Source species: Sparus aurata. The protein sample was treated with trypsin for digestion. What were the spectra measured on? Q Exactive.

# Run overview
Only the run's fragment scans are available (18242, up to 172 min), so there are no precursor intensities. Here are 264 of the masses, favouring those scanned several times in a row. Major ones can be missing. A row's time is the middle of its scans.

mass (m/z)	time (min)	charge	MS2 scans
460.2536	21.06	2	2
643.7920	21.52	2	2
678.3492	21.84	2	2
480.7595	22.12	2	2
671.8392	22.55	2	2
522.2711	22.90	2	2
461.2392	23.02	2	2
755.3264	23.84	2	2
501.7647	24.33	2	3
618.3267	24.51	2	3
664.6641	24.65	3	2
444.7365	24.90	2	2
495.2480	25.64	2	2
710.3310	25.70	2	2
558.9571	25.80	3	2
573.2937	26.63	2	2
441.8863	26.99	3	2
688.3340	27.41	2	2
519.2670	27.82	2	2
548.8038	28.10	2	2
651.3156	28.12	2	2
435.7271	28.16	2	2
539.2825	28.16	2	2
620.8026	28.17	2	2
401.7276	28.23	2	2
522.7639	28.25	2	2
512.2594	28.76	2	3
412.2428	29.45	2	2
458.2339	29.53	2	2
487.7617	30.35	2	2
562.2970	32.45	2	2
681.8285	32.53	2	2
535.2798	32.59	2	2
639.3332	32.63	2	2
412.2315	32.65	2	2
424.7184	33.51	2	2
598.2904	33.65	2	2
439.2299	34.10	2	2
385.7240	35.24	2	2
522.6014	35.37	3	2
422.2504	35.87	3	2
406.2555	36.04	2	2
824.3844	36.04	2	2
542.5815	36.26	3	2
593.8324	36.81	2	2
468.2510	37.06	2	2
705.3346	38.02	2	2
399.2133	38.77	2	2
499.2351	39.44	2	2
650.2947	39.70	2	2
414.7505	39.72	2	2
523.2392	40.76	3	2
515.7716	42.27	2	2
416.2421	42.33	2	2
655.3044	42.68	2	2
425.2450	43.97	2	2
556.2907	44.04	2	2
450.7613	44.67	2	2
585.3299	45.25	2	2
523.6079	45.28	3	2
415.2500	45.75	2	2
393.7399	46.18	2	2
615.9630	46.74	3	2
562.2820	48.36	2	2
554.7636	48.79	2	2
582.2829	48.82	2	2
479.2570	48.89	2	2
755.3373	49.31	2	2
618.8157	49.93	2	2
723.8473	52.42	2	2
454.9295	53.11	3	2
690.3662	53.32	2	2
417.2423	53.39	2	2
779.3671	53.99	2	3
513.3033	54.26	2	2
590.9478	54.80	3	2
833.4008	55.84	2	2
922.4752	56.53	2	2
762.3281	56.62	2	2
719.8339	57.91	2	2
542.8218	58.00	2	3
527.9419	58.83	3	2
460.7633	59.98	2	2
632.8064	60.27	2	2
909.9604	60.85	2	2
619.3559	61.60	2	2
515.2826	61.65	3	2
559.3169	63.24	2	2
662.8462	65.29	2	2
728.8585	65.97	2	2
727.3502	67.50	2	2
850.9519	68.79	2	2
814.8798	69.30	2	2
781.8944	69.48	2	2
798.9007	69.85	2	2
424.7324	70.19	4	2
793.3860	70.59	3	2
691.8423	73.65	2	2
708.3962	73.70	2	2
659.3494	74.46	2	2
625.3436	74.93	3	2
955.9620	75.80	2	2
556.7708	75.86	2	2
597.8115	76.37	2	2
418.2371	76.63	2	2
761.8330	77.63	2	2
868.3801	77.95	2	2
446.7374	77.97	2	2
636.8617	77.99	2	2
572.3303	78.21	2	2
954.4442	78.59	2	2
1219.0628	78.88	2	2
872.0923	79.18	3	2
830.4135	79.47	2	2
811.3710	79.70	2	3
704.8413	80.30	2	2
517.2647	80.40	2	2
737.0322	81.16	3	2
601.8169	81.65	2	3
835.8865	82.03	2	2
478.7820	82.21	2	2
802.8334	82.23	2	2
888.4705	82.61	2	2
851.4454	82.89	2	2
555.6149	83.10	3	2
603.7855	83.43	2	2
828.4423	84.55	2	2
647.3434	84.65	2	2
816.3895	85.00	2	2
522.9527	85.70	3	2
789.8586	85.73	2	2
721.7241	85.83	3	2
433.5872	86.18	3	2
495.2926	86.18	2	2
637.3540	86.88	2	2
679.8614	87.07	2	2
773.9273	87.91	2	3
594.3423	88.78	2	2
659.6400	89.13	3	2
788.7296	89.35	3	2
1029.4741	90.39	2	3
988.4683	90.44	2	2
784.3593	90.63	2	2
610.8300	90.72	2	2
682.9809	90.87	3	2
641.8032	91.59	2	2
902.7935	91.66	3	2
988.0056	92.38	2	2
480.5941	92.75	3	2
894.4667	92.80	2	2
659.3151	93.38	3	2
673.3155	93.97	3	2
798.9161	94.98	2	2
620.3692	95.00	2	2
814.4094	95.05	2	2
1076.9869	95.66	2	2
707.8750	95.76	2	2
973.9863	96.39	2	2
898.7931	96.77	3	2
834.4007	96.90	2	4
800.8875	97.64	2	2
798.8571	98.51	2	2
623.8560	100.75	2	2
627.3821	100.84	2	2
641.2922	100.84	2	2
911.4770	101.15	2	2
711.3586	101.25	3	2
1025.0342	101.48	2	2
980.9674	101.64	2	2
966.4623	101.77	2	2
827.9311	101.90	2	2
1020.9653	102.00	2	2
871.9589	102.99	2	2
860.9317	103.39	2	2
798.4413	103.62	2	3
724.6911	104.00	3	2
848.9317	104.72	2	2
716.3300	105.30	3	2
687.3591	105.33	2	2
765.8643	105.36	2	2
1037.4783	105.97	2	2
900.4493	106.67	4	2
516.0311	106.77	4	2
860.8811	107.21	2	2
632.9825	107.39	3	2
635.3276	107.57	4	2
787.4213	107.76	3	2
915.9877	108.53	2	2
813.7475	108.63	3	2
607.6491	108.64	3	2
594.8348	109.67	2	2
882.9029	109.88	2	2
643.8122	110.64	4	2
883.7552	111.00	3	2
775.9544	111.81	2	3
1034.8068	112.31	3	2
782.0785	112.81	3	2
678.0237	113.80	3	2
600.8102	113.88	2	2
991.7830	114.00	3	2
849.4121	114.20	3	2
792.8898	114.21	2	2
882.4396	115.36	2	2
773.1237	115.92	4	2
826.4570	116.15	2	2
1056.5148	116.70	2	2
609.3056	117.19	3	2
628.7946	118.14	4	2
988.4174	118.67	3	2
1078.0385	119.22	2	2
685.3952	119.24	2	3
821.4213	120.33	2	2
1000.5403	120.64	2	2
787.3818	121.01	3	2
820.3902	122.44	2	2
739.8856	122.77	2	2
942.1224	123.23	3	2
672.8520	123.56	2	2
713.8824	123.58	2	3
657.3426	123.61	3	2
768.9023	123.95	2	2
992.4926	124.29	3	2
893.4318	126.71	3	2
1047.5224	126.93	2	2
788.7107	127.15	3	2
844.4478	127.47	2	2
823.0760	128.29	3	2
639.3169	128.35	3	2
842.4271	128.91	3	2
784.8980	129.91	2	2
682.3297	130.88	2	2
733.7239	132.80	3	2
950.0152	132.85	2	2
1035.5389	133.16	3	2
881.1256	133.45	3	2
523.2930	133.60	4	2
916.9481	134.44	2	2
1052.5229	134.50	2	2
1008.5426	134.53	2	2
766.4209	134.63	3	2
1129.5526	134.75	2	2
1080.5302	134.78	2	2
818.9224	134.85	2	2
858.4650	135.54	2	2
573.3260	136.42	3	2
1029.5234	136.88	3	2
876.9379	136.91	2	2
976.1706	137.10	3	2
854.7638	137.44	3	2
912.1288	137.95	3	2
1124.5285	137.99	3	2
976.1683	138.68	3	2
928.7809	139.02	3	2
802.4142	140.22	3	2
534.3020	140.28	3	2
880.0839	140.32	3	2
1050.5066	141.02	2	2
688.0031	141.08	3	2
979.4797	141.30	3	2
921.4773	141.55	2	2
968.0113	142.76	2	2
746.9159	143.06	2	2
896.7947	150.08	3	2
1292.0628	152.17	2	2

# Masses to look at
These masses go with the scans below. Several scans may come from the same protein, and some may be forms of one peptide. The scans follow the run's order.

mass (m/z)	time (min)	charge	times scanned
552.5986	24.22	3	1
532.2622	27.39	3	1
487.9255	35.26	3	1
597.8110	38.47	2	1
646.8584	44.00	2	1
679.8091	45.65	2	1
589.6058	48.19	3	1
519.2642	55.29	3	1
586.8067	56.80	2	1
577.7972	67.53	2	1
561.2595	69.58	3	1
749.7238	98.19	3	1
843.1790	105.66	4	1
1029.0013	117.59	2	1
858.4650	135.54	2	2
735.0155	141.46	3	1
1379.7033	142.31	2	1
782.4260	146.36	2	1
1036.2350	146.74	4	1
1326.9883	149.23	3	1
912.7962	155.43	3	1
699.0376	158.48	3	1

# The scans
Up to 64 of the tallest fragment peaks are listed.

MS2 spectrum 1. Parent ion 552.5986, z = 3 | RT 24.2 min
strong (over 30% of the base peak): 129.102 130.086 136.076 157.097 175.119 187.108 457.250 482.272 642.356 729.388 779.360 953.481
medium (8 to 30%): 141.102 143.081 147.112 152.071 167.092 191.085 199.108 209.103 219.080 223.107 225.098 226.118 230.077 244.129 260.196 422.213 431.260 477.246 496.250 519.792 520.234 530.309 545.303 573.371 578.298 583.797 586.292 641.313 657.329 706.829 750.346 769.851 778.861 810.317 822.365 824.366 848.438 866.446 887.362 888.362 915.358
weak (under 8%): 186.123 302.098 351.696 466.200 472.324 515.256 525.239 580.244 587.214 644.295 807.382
Assignments:
y1 +K 147.112
y2 +I 260.196
y4 +GN 431.260
y6 +GG 545.303
y7 +P 642.356
y8 +S 729.388
y9 +H 866.446
y10 +S 953.481
y10++ 477.246
y12++ +NV 583.797
y13++ +D 641.313
y14++ +M 706.829
y15++ +S 750.346
y16++ +G 778.861
b2 +VG 157.097
b3 +S 244.129
y1-NH3 130.086
y9-H2O 848.438
y16-H2O++ 769.851
b3-H2O 226.118
b6-NH3 587.214
a2 129.102
internal VS 187.108
internal SM-CO 191.085
internal SM 219.080
internal SH 225.098
internal DN 230.077
internal PGGGNI 496.250
y16++ isotope 779.360
Match: VGSMDNVSHSPGGGNIK [very strong, 99%]
Source protein: Microtubule-associated protein (A0A671YIS6)

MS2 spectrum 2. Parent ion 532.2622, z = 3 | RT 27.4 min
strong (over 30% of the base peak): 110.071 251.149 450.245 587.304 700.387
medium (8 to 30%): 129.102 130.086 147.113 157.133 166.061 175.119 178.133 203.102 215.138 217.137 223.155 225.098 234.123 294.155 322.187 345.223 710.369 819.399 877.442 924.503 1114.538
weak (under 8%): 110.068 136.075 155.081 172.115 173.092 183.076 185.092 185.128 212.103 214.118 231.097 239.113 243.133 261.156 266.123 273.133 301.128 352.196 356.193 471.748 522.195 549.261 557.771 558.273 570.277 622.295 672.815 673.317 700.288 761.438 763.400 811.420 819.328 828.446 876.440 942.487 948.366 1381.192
Assignments:
y1 +R 175.119
y2 +F 322.187
y3 +Q 450.245
y4 +H 587.304
y4++ 294.155
y5 +L 700.387
y6 +Q 828.446
y7 +N 942.487
y7++ 471.748
y9 +GD 1114.538
y9++ 557.771
y10++ +E 622.295
y11++ +T 672.815
b2 +LH 251.149
b3 +T 352.196
y4-NH3 570.277
y6-NH3 811.420
y9-NH3++ 549.261
a2 223.155
internal TE-CO 203.102
internal TE 231.097
internal HT 239.113
internal HQ 266.123
internal NQL 356.193
H immonium 110.071
y9++ isotope 558.273
y11++ isotope 673.317
Match: LHTEGDNQLHQFR [very strong, 99%]
Source protein: malate synthase (ugl, A0A671VCU3)

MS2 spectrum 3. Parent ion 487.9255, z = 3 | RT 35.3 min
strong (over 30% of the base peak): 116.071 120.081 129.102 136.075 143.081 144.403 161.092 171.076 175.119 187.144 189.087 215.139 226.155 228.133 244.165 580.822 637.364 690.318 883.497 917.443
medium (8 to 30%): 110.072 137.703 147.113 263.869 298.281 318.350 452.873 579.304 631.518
Assignments: no ion series assigned
Match: unassigned

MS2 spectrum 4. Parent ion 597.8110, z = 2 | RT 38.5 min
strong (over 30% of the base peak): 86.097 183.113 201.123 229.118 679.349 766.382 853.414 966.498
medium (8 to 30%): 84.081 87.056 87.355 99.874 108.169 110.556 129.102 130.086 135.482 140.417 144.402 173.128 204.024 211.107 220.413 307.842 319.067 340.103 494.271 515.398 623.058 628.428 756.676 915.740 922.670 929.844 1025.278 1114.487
Assignments:
y4 494.271
y6 +GQ 679.349
y7 +S 766.382
y8 +S 853.414
y9 +L 966.498
b2 +EV 229.118
b2-H2O 211.107
a2 201.123
L/I immonium 86.097
Match: EVLSSGQGYVR [very strong, 99%]
Source protein: Protein LYRIC (A0A671TYT4)

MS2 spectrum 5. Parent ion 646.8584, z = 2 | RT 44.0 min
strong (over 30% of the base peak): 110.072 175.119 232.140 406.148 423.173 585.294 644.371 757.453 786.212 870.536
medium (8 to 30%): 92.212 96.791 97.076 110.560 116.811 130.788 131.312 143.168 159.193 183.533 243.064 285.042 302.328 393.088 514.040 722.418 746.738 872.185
Assignments:
y1 +R 175.119
y2 +G 232.140
y6 644.371
y7 +I 757.453
y8 +I 870.536
b4 423.173
b4-NH3 406.148
H immonium 110.072
Match: NGNHIIVLAEGR [strong, 90%]
Source protein: adenosylhomocysteinase (AHCY, A0A671UQ44)

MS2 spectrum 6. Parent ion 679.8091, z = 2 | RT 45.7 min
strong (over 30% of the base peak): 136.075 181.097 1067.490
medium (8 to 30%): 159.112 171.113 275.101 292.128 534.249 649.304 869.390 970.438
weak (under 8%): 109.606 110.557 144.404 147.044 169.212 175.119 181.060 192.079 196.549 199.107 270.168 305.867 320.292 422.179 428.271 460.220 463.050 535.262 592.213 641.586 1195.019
Assignments:
y1 +R 175.119
y3 +C[+57.0215]S 422.179
y4 +L 535.262
y5 +N 649.304
y7 +GY 869.390
y8 +T 970.438
y9 +P 1067.490
y9++ 534.249
b2 +YQ 292.128
b2-NH3 275.101
internal PT-CO 171.113
internal PT-H2O 181.097
internal PT 199.107
Y immonium 136.075
Match: YQPTGYNLC[+57.0215]SR [very strong, 99%]
Source protein: Alpha-amylase (LOC115571918, A0A671YDE8)

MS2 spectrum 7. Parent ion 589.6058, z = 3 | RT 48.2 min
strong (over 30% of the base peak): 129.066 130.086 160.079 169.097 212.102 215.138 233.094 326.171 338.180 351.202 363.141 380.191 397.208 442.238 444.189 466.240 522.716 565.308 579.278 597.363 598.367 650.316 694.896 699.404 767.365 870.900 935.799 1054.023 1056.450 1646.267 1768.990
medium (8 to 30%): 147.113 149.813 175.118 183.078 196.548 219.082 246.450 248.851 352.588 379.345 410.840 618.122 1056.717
Assignments:
y1 +R 175.118
y2 +Y 338.180
y3 +Q 466.240
y4 +V 565.308
y6 +SD 767.365
y9 +SSD 1056.450
b2 +MT 233.094
b4 +PN 444.189
Match: MTPNPAVSSDSDVQYR [very strong, 99%]
Source protein: Trifunctional enzyme subunit alpha, mitochondrial (HADHA, A0A671Z208)

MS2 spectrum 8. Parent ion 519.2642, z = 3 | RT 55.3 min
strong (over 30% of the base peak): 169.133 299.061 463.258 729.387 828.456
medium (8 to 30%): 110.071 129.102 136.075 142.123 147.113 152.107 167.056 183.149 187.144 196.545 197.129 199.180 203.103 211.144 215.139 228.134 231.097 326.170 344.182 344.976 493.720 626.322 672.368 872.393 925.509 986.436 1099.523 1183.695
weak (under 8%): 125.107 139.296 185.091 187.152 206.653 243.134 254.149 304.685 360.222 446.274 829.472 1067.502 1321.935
Assignments:
y1 +K 147.113
y3 +NV 360.222
y5 +HE 626.322
y7 +MD 872.393
y8 +N 986.436
y8++ 493.720
y9 +I 1099.523
b2 +LT 215.139
b3 +E 344.182
y1-H2O 129.102
b2-H2O 197.129
b3-H2O 326.170
a2 187.144
H immonium 110.071
Match: LTEIINMDHENVK [very strong, 99%]
Source protein: Glycerol-3-phosphate dehydrogenase [NAD(+)] (GPD1, A0A671W6R1)
Another precursor seems to contribute: IPVGPETLGR [z=2] - b2 211.144, y4 446.274, y6 672.368, y7 729.387, y8 828.456, y9 925.509

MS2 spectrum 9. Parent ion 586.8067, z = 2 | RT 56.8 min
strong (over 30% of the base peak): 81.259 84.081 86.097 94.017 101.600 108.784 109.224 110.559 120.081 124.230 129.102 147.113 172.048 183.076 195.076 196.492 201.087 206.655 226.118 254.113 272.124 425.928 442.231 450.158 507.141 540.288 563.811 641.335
Assignments:
y1 +K 147.113
y4 +HQQ 540.288
y5 +T 641.335
b2 +[+42.0106]-AS 201.087
b3 +A 272.124
y1-H2O 129.102
b2-H2O 183.076
b3-H2O 254.113
K-NH3 immonium 84.081
L/I immonium 86.097
F immonium 120.081
Match: [+42.0106]-ASAFLTHQQK [very strong, 99%]
Source protein: NADH dehydrogenase [ubiquinone] 1 beta subcomplex subunit 9 (NDUFB9, A0A0F6MX47)

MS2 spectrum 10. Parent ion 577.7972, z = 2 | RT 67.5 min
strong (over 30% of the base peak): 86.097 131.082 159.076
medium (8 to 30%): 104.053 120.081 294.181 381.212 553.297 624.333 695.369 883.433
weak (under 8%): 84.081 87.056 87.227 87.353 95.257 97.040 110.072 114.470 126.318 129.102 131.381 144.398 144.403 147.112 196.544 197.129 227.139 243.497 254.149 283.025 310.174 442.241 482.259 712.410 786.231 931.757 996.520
Assignments:
y1 +K 147.112
y2 +F 294.181
y3 +S 381.212
y4 +T 482.259
y5 +A 553.297
y6 +A 624.333
y7 +A 695.369
y9 +GM 883.433
y10 +L 996.520
b2 +SA 159.076
y1-H2O 129.102
b3-H2O 254.149
a2 131.082
K-NH3 immonium 84.081
L/I immonium 86.097
M immonium 104.053
F immonium 120.081
Match: SALGMAAATSFK [very strong, 99%]
Source protein: Bifunctional purine biosynthesis protein ATIC (ATIC, A0A671WYC6)

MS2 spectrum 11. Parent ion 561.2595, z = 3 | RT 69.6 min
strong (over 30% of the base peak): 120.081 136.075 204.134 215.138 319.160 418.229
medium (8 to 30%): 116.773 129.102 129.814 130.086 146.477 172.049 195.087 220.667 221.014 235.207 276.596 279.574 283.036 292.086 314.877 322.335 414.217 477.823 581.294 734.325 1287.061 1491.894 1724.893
Assignments:
y2 +GK 204.134
y3 +D 319.160
y4 +V 418.229
y5 +Y 581.294
b2 +GH 195.087
y1-H2O 129.102
y1-NH3 130.086
b7-H2O 734.325
F immonium 120.081
Y immonium 136.075
Match: GHNQVDTAFMYVDGK [strong, 90%]
Source protein: Aldo-keto reductase family 7, member A3 (aflatoxin aldehyde reductase) (AKR7L, A0A671VY32)

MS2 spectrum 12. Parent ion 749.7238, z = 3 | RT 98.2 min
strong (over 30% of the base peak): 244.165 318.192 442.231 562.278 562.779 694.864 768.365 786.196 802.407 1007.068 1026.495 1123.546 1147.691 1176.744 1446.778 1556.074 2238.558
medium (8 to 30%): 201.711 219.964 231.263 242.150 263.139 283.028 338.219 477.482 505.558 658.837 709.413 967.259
Assignments:
y10 1026.495
y11 +P 1123.546
y11++ 562.278
b3 +GAL 242.150
b17 1446.778
Match: GALATGGMAAPLLPPGALSDSHSR [weak, 60%]
Source protein: malate synthase (ugl, A0A671VCU3), if the peptide is right

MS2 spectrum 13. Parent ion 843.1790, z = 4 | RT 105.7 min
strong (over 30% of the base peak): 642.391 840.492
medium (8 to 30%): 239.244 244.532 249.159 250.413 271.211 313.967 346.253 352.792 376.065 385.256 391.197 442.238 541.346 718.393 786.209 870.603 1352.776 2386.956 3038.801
Assignments:
y3 +PIR 385.256
y5 +GV 541.346
y6 +T 642.391
y8 +PT 840.492
b3 +YIN 391.197
a2 249.159
Match: YINAVDGLSPNKEEHETYLDLQPTTGVPIR [weak, 60%]
Source protein: Scavenger receptor class B, member 2a (scarb2a, A0A671U7Z2), if the peptide is right

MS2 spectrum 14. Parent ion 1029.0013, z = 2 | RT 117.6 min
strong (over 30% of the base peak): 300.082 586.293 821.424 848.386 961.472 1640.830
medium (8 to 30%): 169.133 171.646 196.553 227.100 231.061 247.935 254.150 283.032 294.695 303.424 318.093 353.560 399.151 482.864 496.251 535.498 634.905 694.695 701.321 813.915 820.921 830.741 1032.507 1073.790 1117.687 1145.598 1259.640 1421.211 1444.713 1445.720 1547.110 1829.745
Assignments:
y5 586.293
y6 +D 701.321
y7 +F 848.386
y8 +I 961.472
y9 +A 1032.507
y10 +L 1145.598
y11 +N 1259.640
y13 +GQ 1444.713
y15 +PV 1640.830
y15++ 820.921
b2 +DD 231.061
b3 +S 318.093
b3-H2O 300.082
b4-H2O 399.151
internal PE 227.100
internal PVG 254.150
internal PVGQN 496.251
y15++ isotope 821.424
y13 isotope 1445.720
Match: DDSVPVGQNLAIFDGPEQR [very strong, 99%]
Source protein: Electron transfer flavoprotein-ubiquinone oxidoreductase (ETFDH, A0A671VQ53)

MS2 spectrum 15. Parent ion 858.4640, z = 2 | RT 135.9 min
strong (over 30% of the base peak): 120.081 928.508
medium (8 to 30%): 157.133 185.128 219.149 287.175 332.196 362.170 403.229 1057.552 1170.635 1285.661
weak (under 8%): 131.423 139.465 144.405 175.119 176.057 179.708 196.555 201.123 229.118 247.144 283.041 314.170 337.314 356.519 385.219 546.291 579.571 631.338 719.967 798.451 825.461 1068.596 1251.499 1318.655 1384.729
Assignments:
y1 +R 175.119
y3 +EV 403.229
y5 +ID 631.338
y8 +PTV 928.508
y9 +E 1057.552
y10 +L 1170.635
y11 +D 1285.661
y12 +V 1384.729
b2 +AI 185.128
b3 +F 332.196
b5 +VD 546.291
y3-H2O 385.219
a2 157.133
internal TV 201.123
internal FV-CO 219.149
internal DL 229.118
internal FV 247.144
internal FVD 362.170
F immonium 120.081
Match: AIFVDLEPTVIDEVR [very strong, 99%]
Source protein: a variant or close relative of Tubulin alpha chain (LOC115585223, A0A671V2Y1)

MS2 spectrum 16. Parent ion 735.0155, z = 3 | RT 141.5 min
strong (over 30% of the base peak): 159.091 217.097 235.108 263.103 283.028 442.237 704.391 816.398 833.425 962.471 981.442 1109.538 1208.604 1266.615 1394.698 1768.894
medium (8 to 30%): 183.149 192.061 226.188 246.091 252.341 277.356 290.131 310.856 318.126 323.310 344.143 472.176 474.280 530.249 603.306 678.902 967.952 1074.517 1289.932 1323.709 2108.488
Assignments:
y4 474.280
y6 +MV 704.391
y7 +E 833.425
y8 +E 962.471
y9 +F 1109.538
y10 +V 1208.604
y11 +W 1394.698
b2 +FD 263.103
y7-NH3 816.398
a2 235.108
internal NM 246.091
internal MW-CO 290.131
internal MW 318.126
W immonium 159.091
Match: FDTTVNMWVFEEMVNGRK [strong, 90%]
Source protein: Glycerol-3-phosphate dehydrogenase [NAD(+)] (GPD1, A0A671W6R1)

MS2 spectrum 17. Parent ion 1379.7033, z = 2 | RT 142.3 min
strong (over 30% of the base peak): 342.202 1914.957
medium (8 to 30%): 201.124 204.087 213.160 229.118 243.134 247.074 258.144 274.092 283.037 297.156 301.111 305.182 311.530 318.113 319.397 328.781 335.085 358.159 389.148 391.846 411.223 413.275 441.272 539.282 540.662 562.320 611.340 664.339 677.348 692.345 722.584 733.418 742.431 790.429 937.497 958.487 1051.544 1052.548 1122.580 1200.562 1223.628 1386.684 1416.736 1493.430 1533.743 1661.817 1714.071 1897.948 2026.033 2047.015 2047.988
Assignments:
y3 +TGK 305.182
y6 +GSI 562.320
y7 +D 677.348
y8 +L 790.429
y9 +F 937.497
y10 +N 1051.544
y11 +A 1122.580
y12 +T 1223.628
y13 +Y 1386.684
y15 +QF 1661.817
y18 +PGV 1914.957
b2 +VL 213.160
b3 +E 342.202
b4 +V 441.272
y18-NH3 1897.948
b6-H2O 611.340
a4 413.275
internal SI 201.124
internal EV 229.118
internal LE 243.134
internal GSI 258.144
internal PGVQFY 692.345
y10 isotope 1052.548
Match: VLEVSTSQPGVQFYTANFLDGSITGK [very strong, 99%]
Source protein: Aldose 1-epimerase (GALM, A0A671WL13)

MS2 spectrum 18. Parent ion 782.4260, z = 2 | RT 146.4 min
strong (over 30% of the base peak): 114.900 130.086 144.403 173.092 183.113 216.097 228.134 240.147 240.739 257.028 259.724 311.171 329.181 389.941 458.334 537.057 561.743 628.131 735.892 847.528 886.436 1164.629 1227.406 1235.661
Assignments:
y4 458.334
y7 +FLE 847.528
y10 +ADM 1164.629
y11 +A 1235.661
b2 +LN 228.134
b3 +T 329.181
y1-NH3 130.086
b3-H2O 311.171
internal TA 173.092
internal NT 216.097
Match: LNTAADMFLEVVLK [strong, 90%]
Source protein: malate synthase (ugl, A0A671VCU3)

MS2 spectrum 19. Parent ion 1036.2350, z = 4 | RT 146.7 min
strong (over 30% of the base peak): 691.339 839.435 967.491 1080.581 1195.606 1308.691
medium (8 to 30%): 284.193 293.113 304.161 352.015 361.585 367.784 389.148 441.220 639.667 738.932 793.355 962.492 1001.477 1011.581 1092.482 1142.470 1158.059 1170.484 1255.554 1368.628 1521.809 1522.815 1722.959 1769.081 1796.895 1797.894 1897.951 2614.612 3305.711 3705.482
Assignments:
y2 +ER 304.161
y3 +H 441.220
y7 839.435
y8 +Q 967.491
y9 +I 1080.581
y10 +D 1195.606
y11 +L 1308.691
y13 +NV 1521.809
y16 +GSM 1796.895
y17 +T 1897.951
y22++ 1158.059
b6 793.355
b9 +PMA 1092.482
b10 +Y 1255.554
b11 +I 1368.628
internal YE 293.113
internal MEQ 389.148
y13 isotope 1522.815
Match: LLYEC[+57.0215]NPMAYIMEQAGGMATTGSMNVLDIQPTSIHER [strong, 90%]
Source protein: Fructose-1,6-bisphosphatase 1 (fbp1b, A0A671VE97)

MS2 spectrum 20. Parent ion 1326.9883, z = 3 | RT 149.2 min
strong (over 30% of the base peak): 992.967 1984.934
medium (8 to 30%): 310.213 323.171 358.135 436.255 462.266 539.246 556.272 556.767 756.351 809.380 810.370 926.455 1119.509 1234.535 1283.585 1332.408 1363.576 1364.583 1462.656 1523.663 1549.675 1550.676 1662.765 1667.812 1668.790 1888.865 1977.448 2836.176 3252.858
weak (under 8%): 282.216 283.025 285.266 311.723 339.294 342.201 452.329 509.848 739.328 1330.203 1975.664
Assignments:
y4 462.266
y7 +MTD 809.380
y9 +FY 1119.509
y10 +D 1234.535
y11 +E 1363.576
y12 +V 1462.656
y13 +S 1549.675
y14 +L 1662.765
y17 +PPQ 1984.934
y17++ 992.967
b5 556.272
b7 +AE 756.351
b9 +AV 926.455
b12 +NQD 1283.585
b5-NH3 539.246
b7-NH3 739.328
b8-NH3 810.370
b16-H2O 1667.812
b16-NH3 1668.790
internal PLV 310.213
internal PPQ 323.171
internal NQD 358.135
internal PPQL 436.255
y11 isotope 1364.583
y13 isotope 1550.676
Match: QANELAEAVNQDLFAAPLVPPQLSVEDFYMTDSISR [strong, 90%]
Source protein: NADH-ubiquinone oxidoreductase 75 kDa subunit, mitochondrial (NDUFS1, A0A671UI22)

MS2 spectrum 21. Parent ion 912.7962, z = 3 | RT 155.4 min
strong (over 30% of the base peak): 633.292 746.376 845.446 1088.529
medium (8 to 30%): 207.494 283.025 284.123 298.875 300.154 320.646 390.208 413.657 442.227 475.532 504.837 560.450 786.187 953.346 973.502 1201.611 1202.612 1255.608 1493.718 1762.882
Assignments:
y3 +SQR 390.208
y5 +NE 633.292
y6 +L 746.376
y7 +V 845.446
y8 +Q 973.502
y9 +D 1088.529
y10 +L 1201.611
y12 +EY 1493.718
y15 +VGL 1762.882
b3 +DAP 284.123
internal GLE 300.154
y10 isotope 1202.612
Match: DAPITYEALVGLEYLDQVLNESQR [strong, 90%]
Source protein: a variant or close relative of Cytochrome P450, family 3, subfamily c, polypeptide 3 (LOC115596228, A0A671WKU0)

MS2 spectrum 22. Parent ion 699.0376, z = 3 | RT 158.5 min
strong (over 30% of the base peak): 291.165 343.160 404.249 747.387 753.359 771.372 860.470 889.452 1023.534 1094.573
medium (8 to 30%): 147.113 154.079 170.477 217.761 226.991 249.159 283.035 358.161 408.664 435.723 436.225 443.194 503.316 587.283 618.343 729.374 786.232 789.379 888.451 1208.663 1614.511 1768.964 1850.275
Assignments:
y1 +K 147.113
y3 +SG 291.165
y4 +L 404.249
y5 +V 503.316
y6 +D 618.343
y7 +E 747.387
y8 +I 860.470
y9 +Y 1023.534
y10 +A 1094.573
b3 +VQD 343.160
b5 +ML 587.283
b7 +TT 789.379
b8 +V 888.451
y7-H2O 729.374
b7-H2O 771.372
internal IED 358.161
Match: VQDMLTTVLAYIEDVLSGK [very strong, 99%]
Source protein: Eukaryotic translation initiation factor 3 subunit F (EIF3F, A0A671UPF0)

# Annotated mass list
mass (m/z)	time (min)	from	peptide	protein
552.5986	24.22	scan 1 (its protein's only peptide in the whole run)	VGSMDNVSHSPGGGNIK	Microtubule-associated protein (A0A671YIS6) (rests on one peptide)
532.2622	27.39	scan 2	LHTEGDNQLHQFR	ugl
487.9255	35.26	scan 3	unassigned	-
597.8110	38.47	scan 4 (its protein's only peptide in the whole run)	EVLSSGQGYVR	Protein LYRIC (A0A671TYT4) (rests on one peptide)
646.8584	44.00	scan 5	NGNHIIVLAEGR	AHCY
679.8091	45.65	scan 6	YQPTGYNLC[+57.0215]SR	Alpha-amylase (A0A671YDE8)
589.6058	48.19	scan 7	MTPNPAVSSDSDVQYR	HADHA
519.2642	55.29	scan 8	LTEIINMDHENVK	GPD1
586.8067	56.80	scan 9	[+42.0106]-ASAFLTHQQK	NDUFB9
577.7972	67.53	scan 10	SALGMAAATSFK	ATIC
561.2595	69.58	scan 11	GHNQVDTAFMYVDGK	AKR7L
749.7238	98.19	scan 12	GALATGGMAAPLLPPGALSDSHSR (uncertain)	ugl, if the peptide is right
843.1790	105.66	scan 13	YINAVDGLSPNKEEHETYLDLQPTTGVPIR (uncertain)	scarb2a, if the peptide is right
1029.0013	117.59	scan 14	DDSVPVGQNLAIFDGPEQR	ETFDH
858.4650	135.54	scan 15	AIFVDLEPTVIDEVR	a variant or close relative of Tubulin alpha chain (A0A671V2Y1)
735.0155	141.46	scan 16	FDTTVNMWVFEEMVNGRK	GPD1
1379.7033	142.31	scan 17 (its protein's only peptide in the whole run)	VLEVSTSQPGVQFYTANFLDGSITGK	GALM (rests on one peptide)
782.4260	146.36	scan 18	LNTAADMFLEVVLK	ugl
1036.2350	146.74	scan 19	LLYEC[+57.0215]NPMAYIMEQAGGMATTGSMNVLDIQPTSIHER	fbp1b
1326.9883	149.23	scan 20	QANELAEAVNQDLFAAPLVPPQLSVEDFYMTDSISR	NDUFS1
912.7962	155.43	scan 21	DAPITYEALVGLEYLDQVLNESQR	a variant or close relative of Cytochrome P450, family 3, subfamily c, polypeptide 3 (A0A671WKU0)
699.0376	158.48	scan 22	VQDMLTTVLAYIEDVLSGK	EIF3F

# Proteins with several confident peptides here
- Scans 2 and 18: 2 peptides of malate synthase (ugl, A0A671VCU3). These scans cover residues 415-427 and 536-549 of its 587 residues. Scan 12 may belong here too.
- Scans 8 and 16: 2 peptides of Glycerol-3-phosphate dehydrogenase [NAD(+)] (GPD1, A0A671W6R1). These scans cover residues 33-63 of its 351 residues.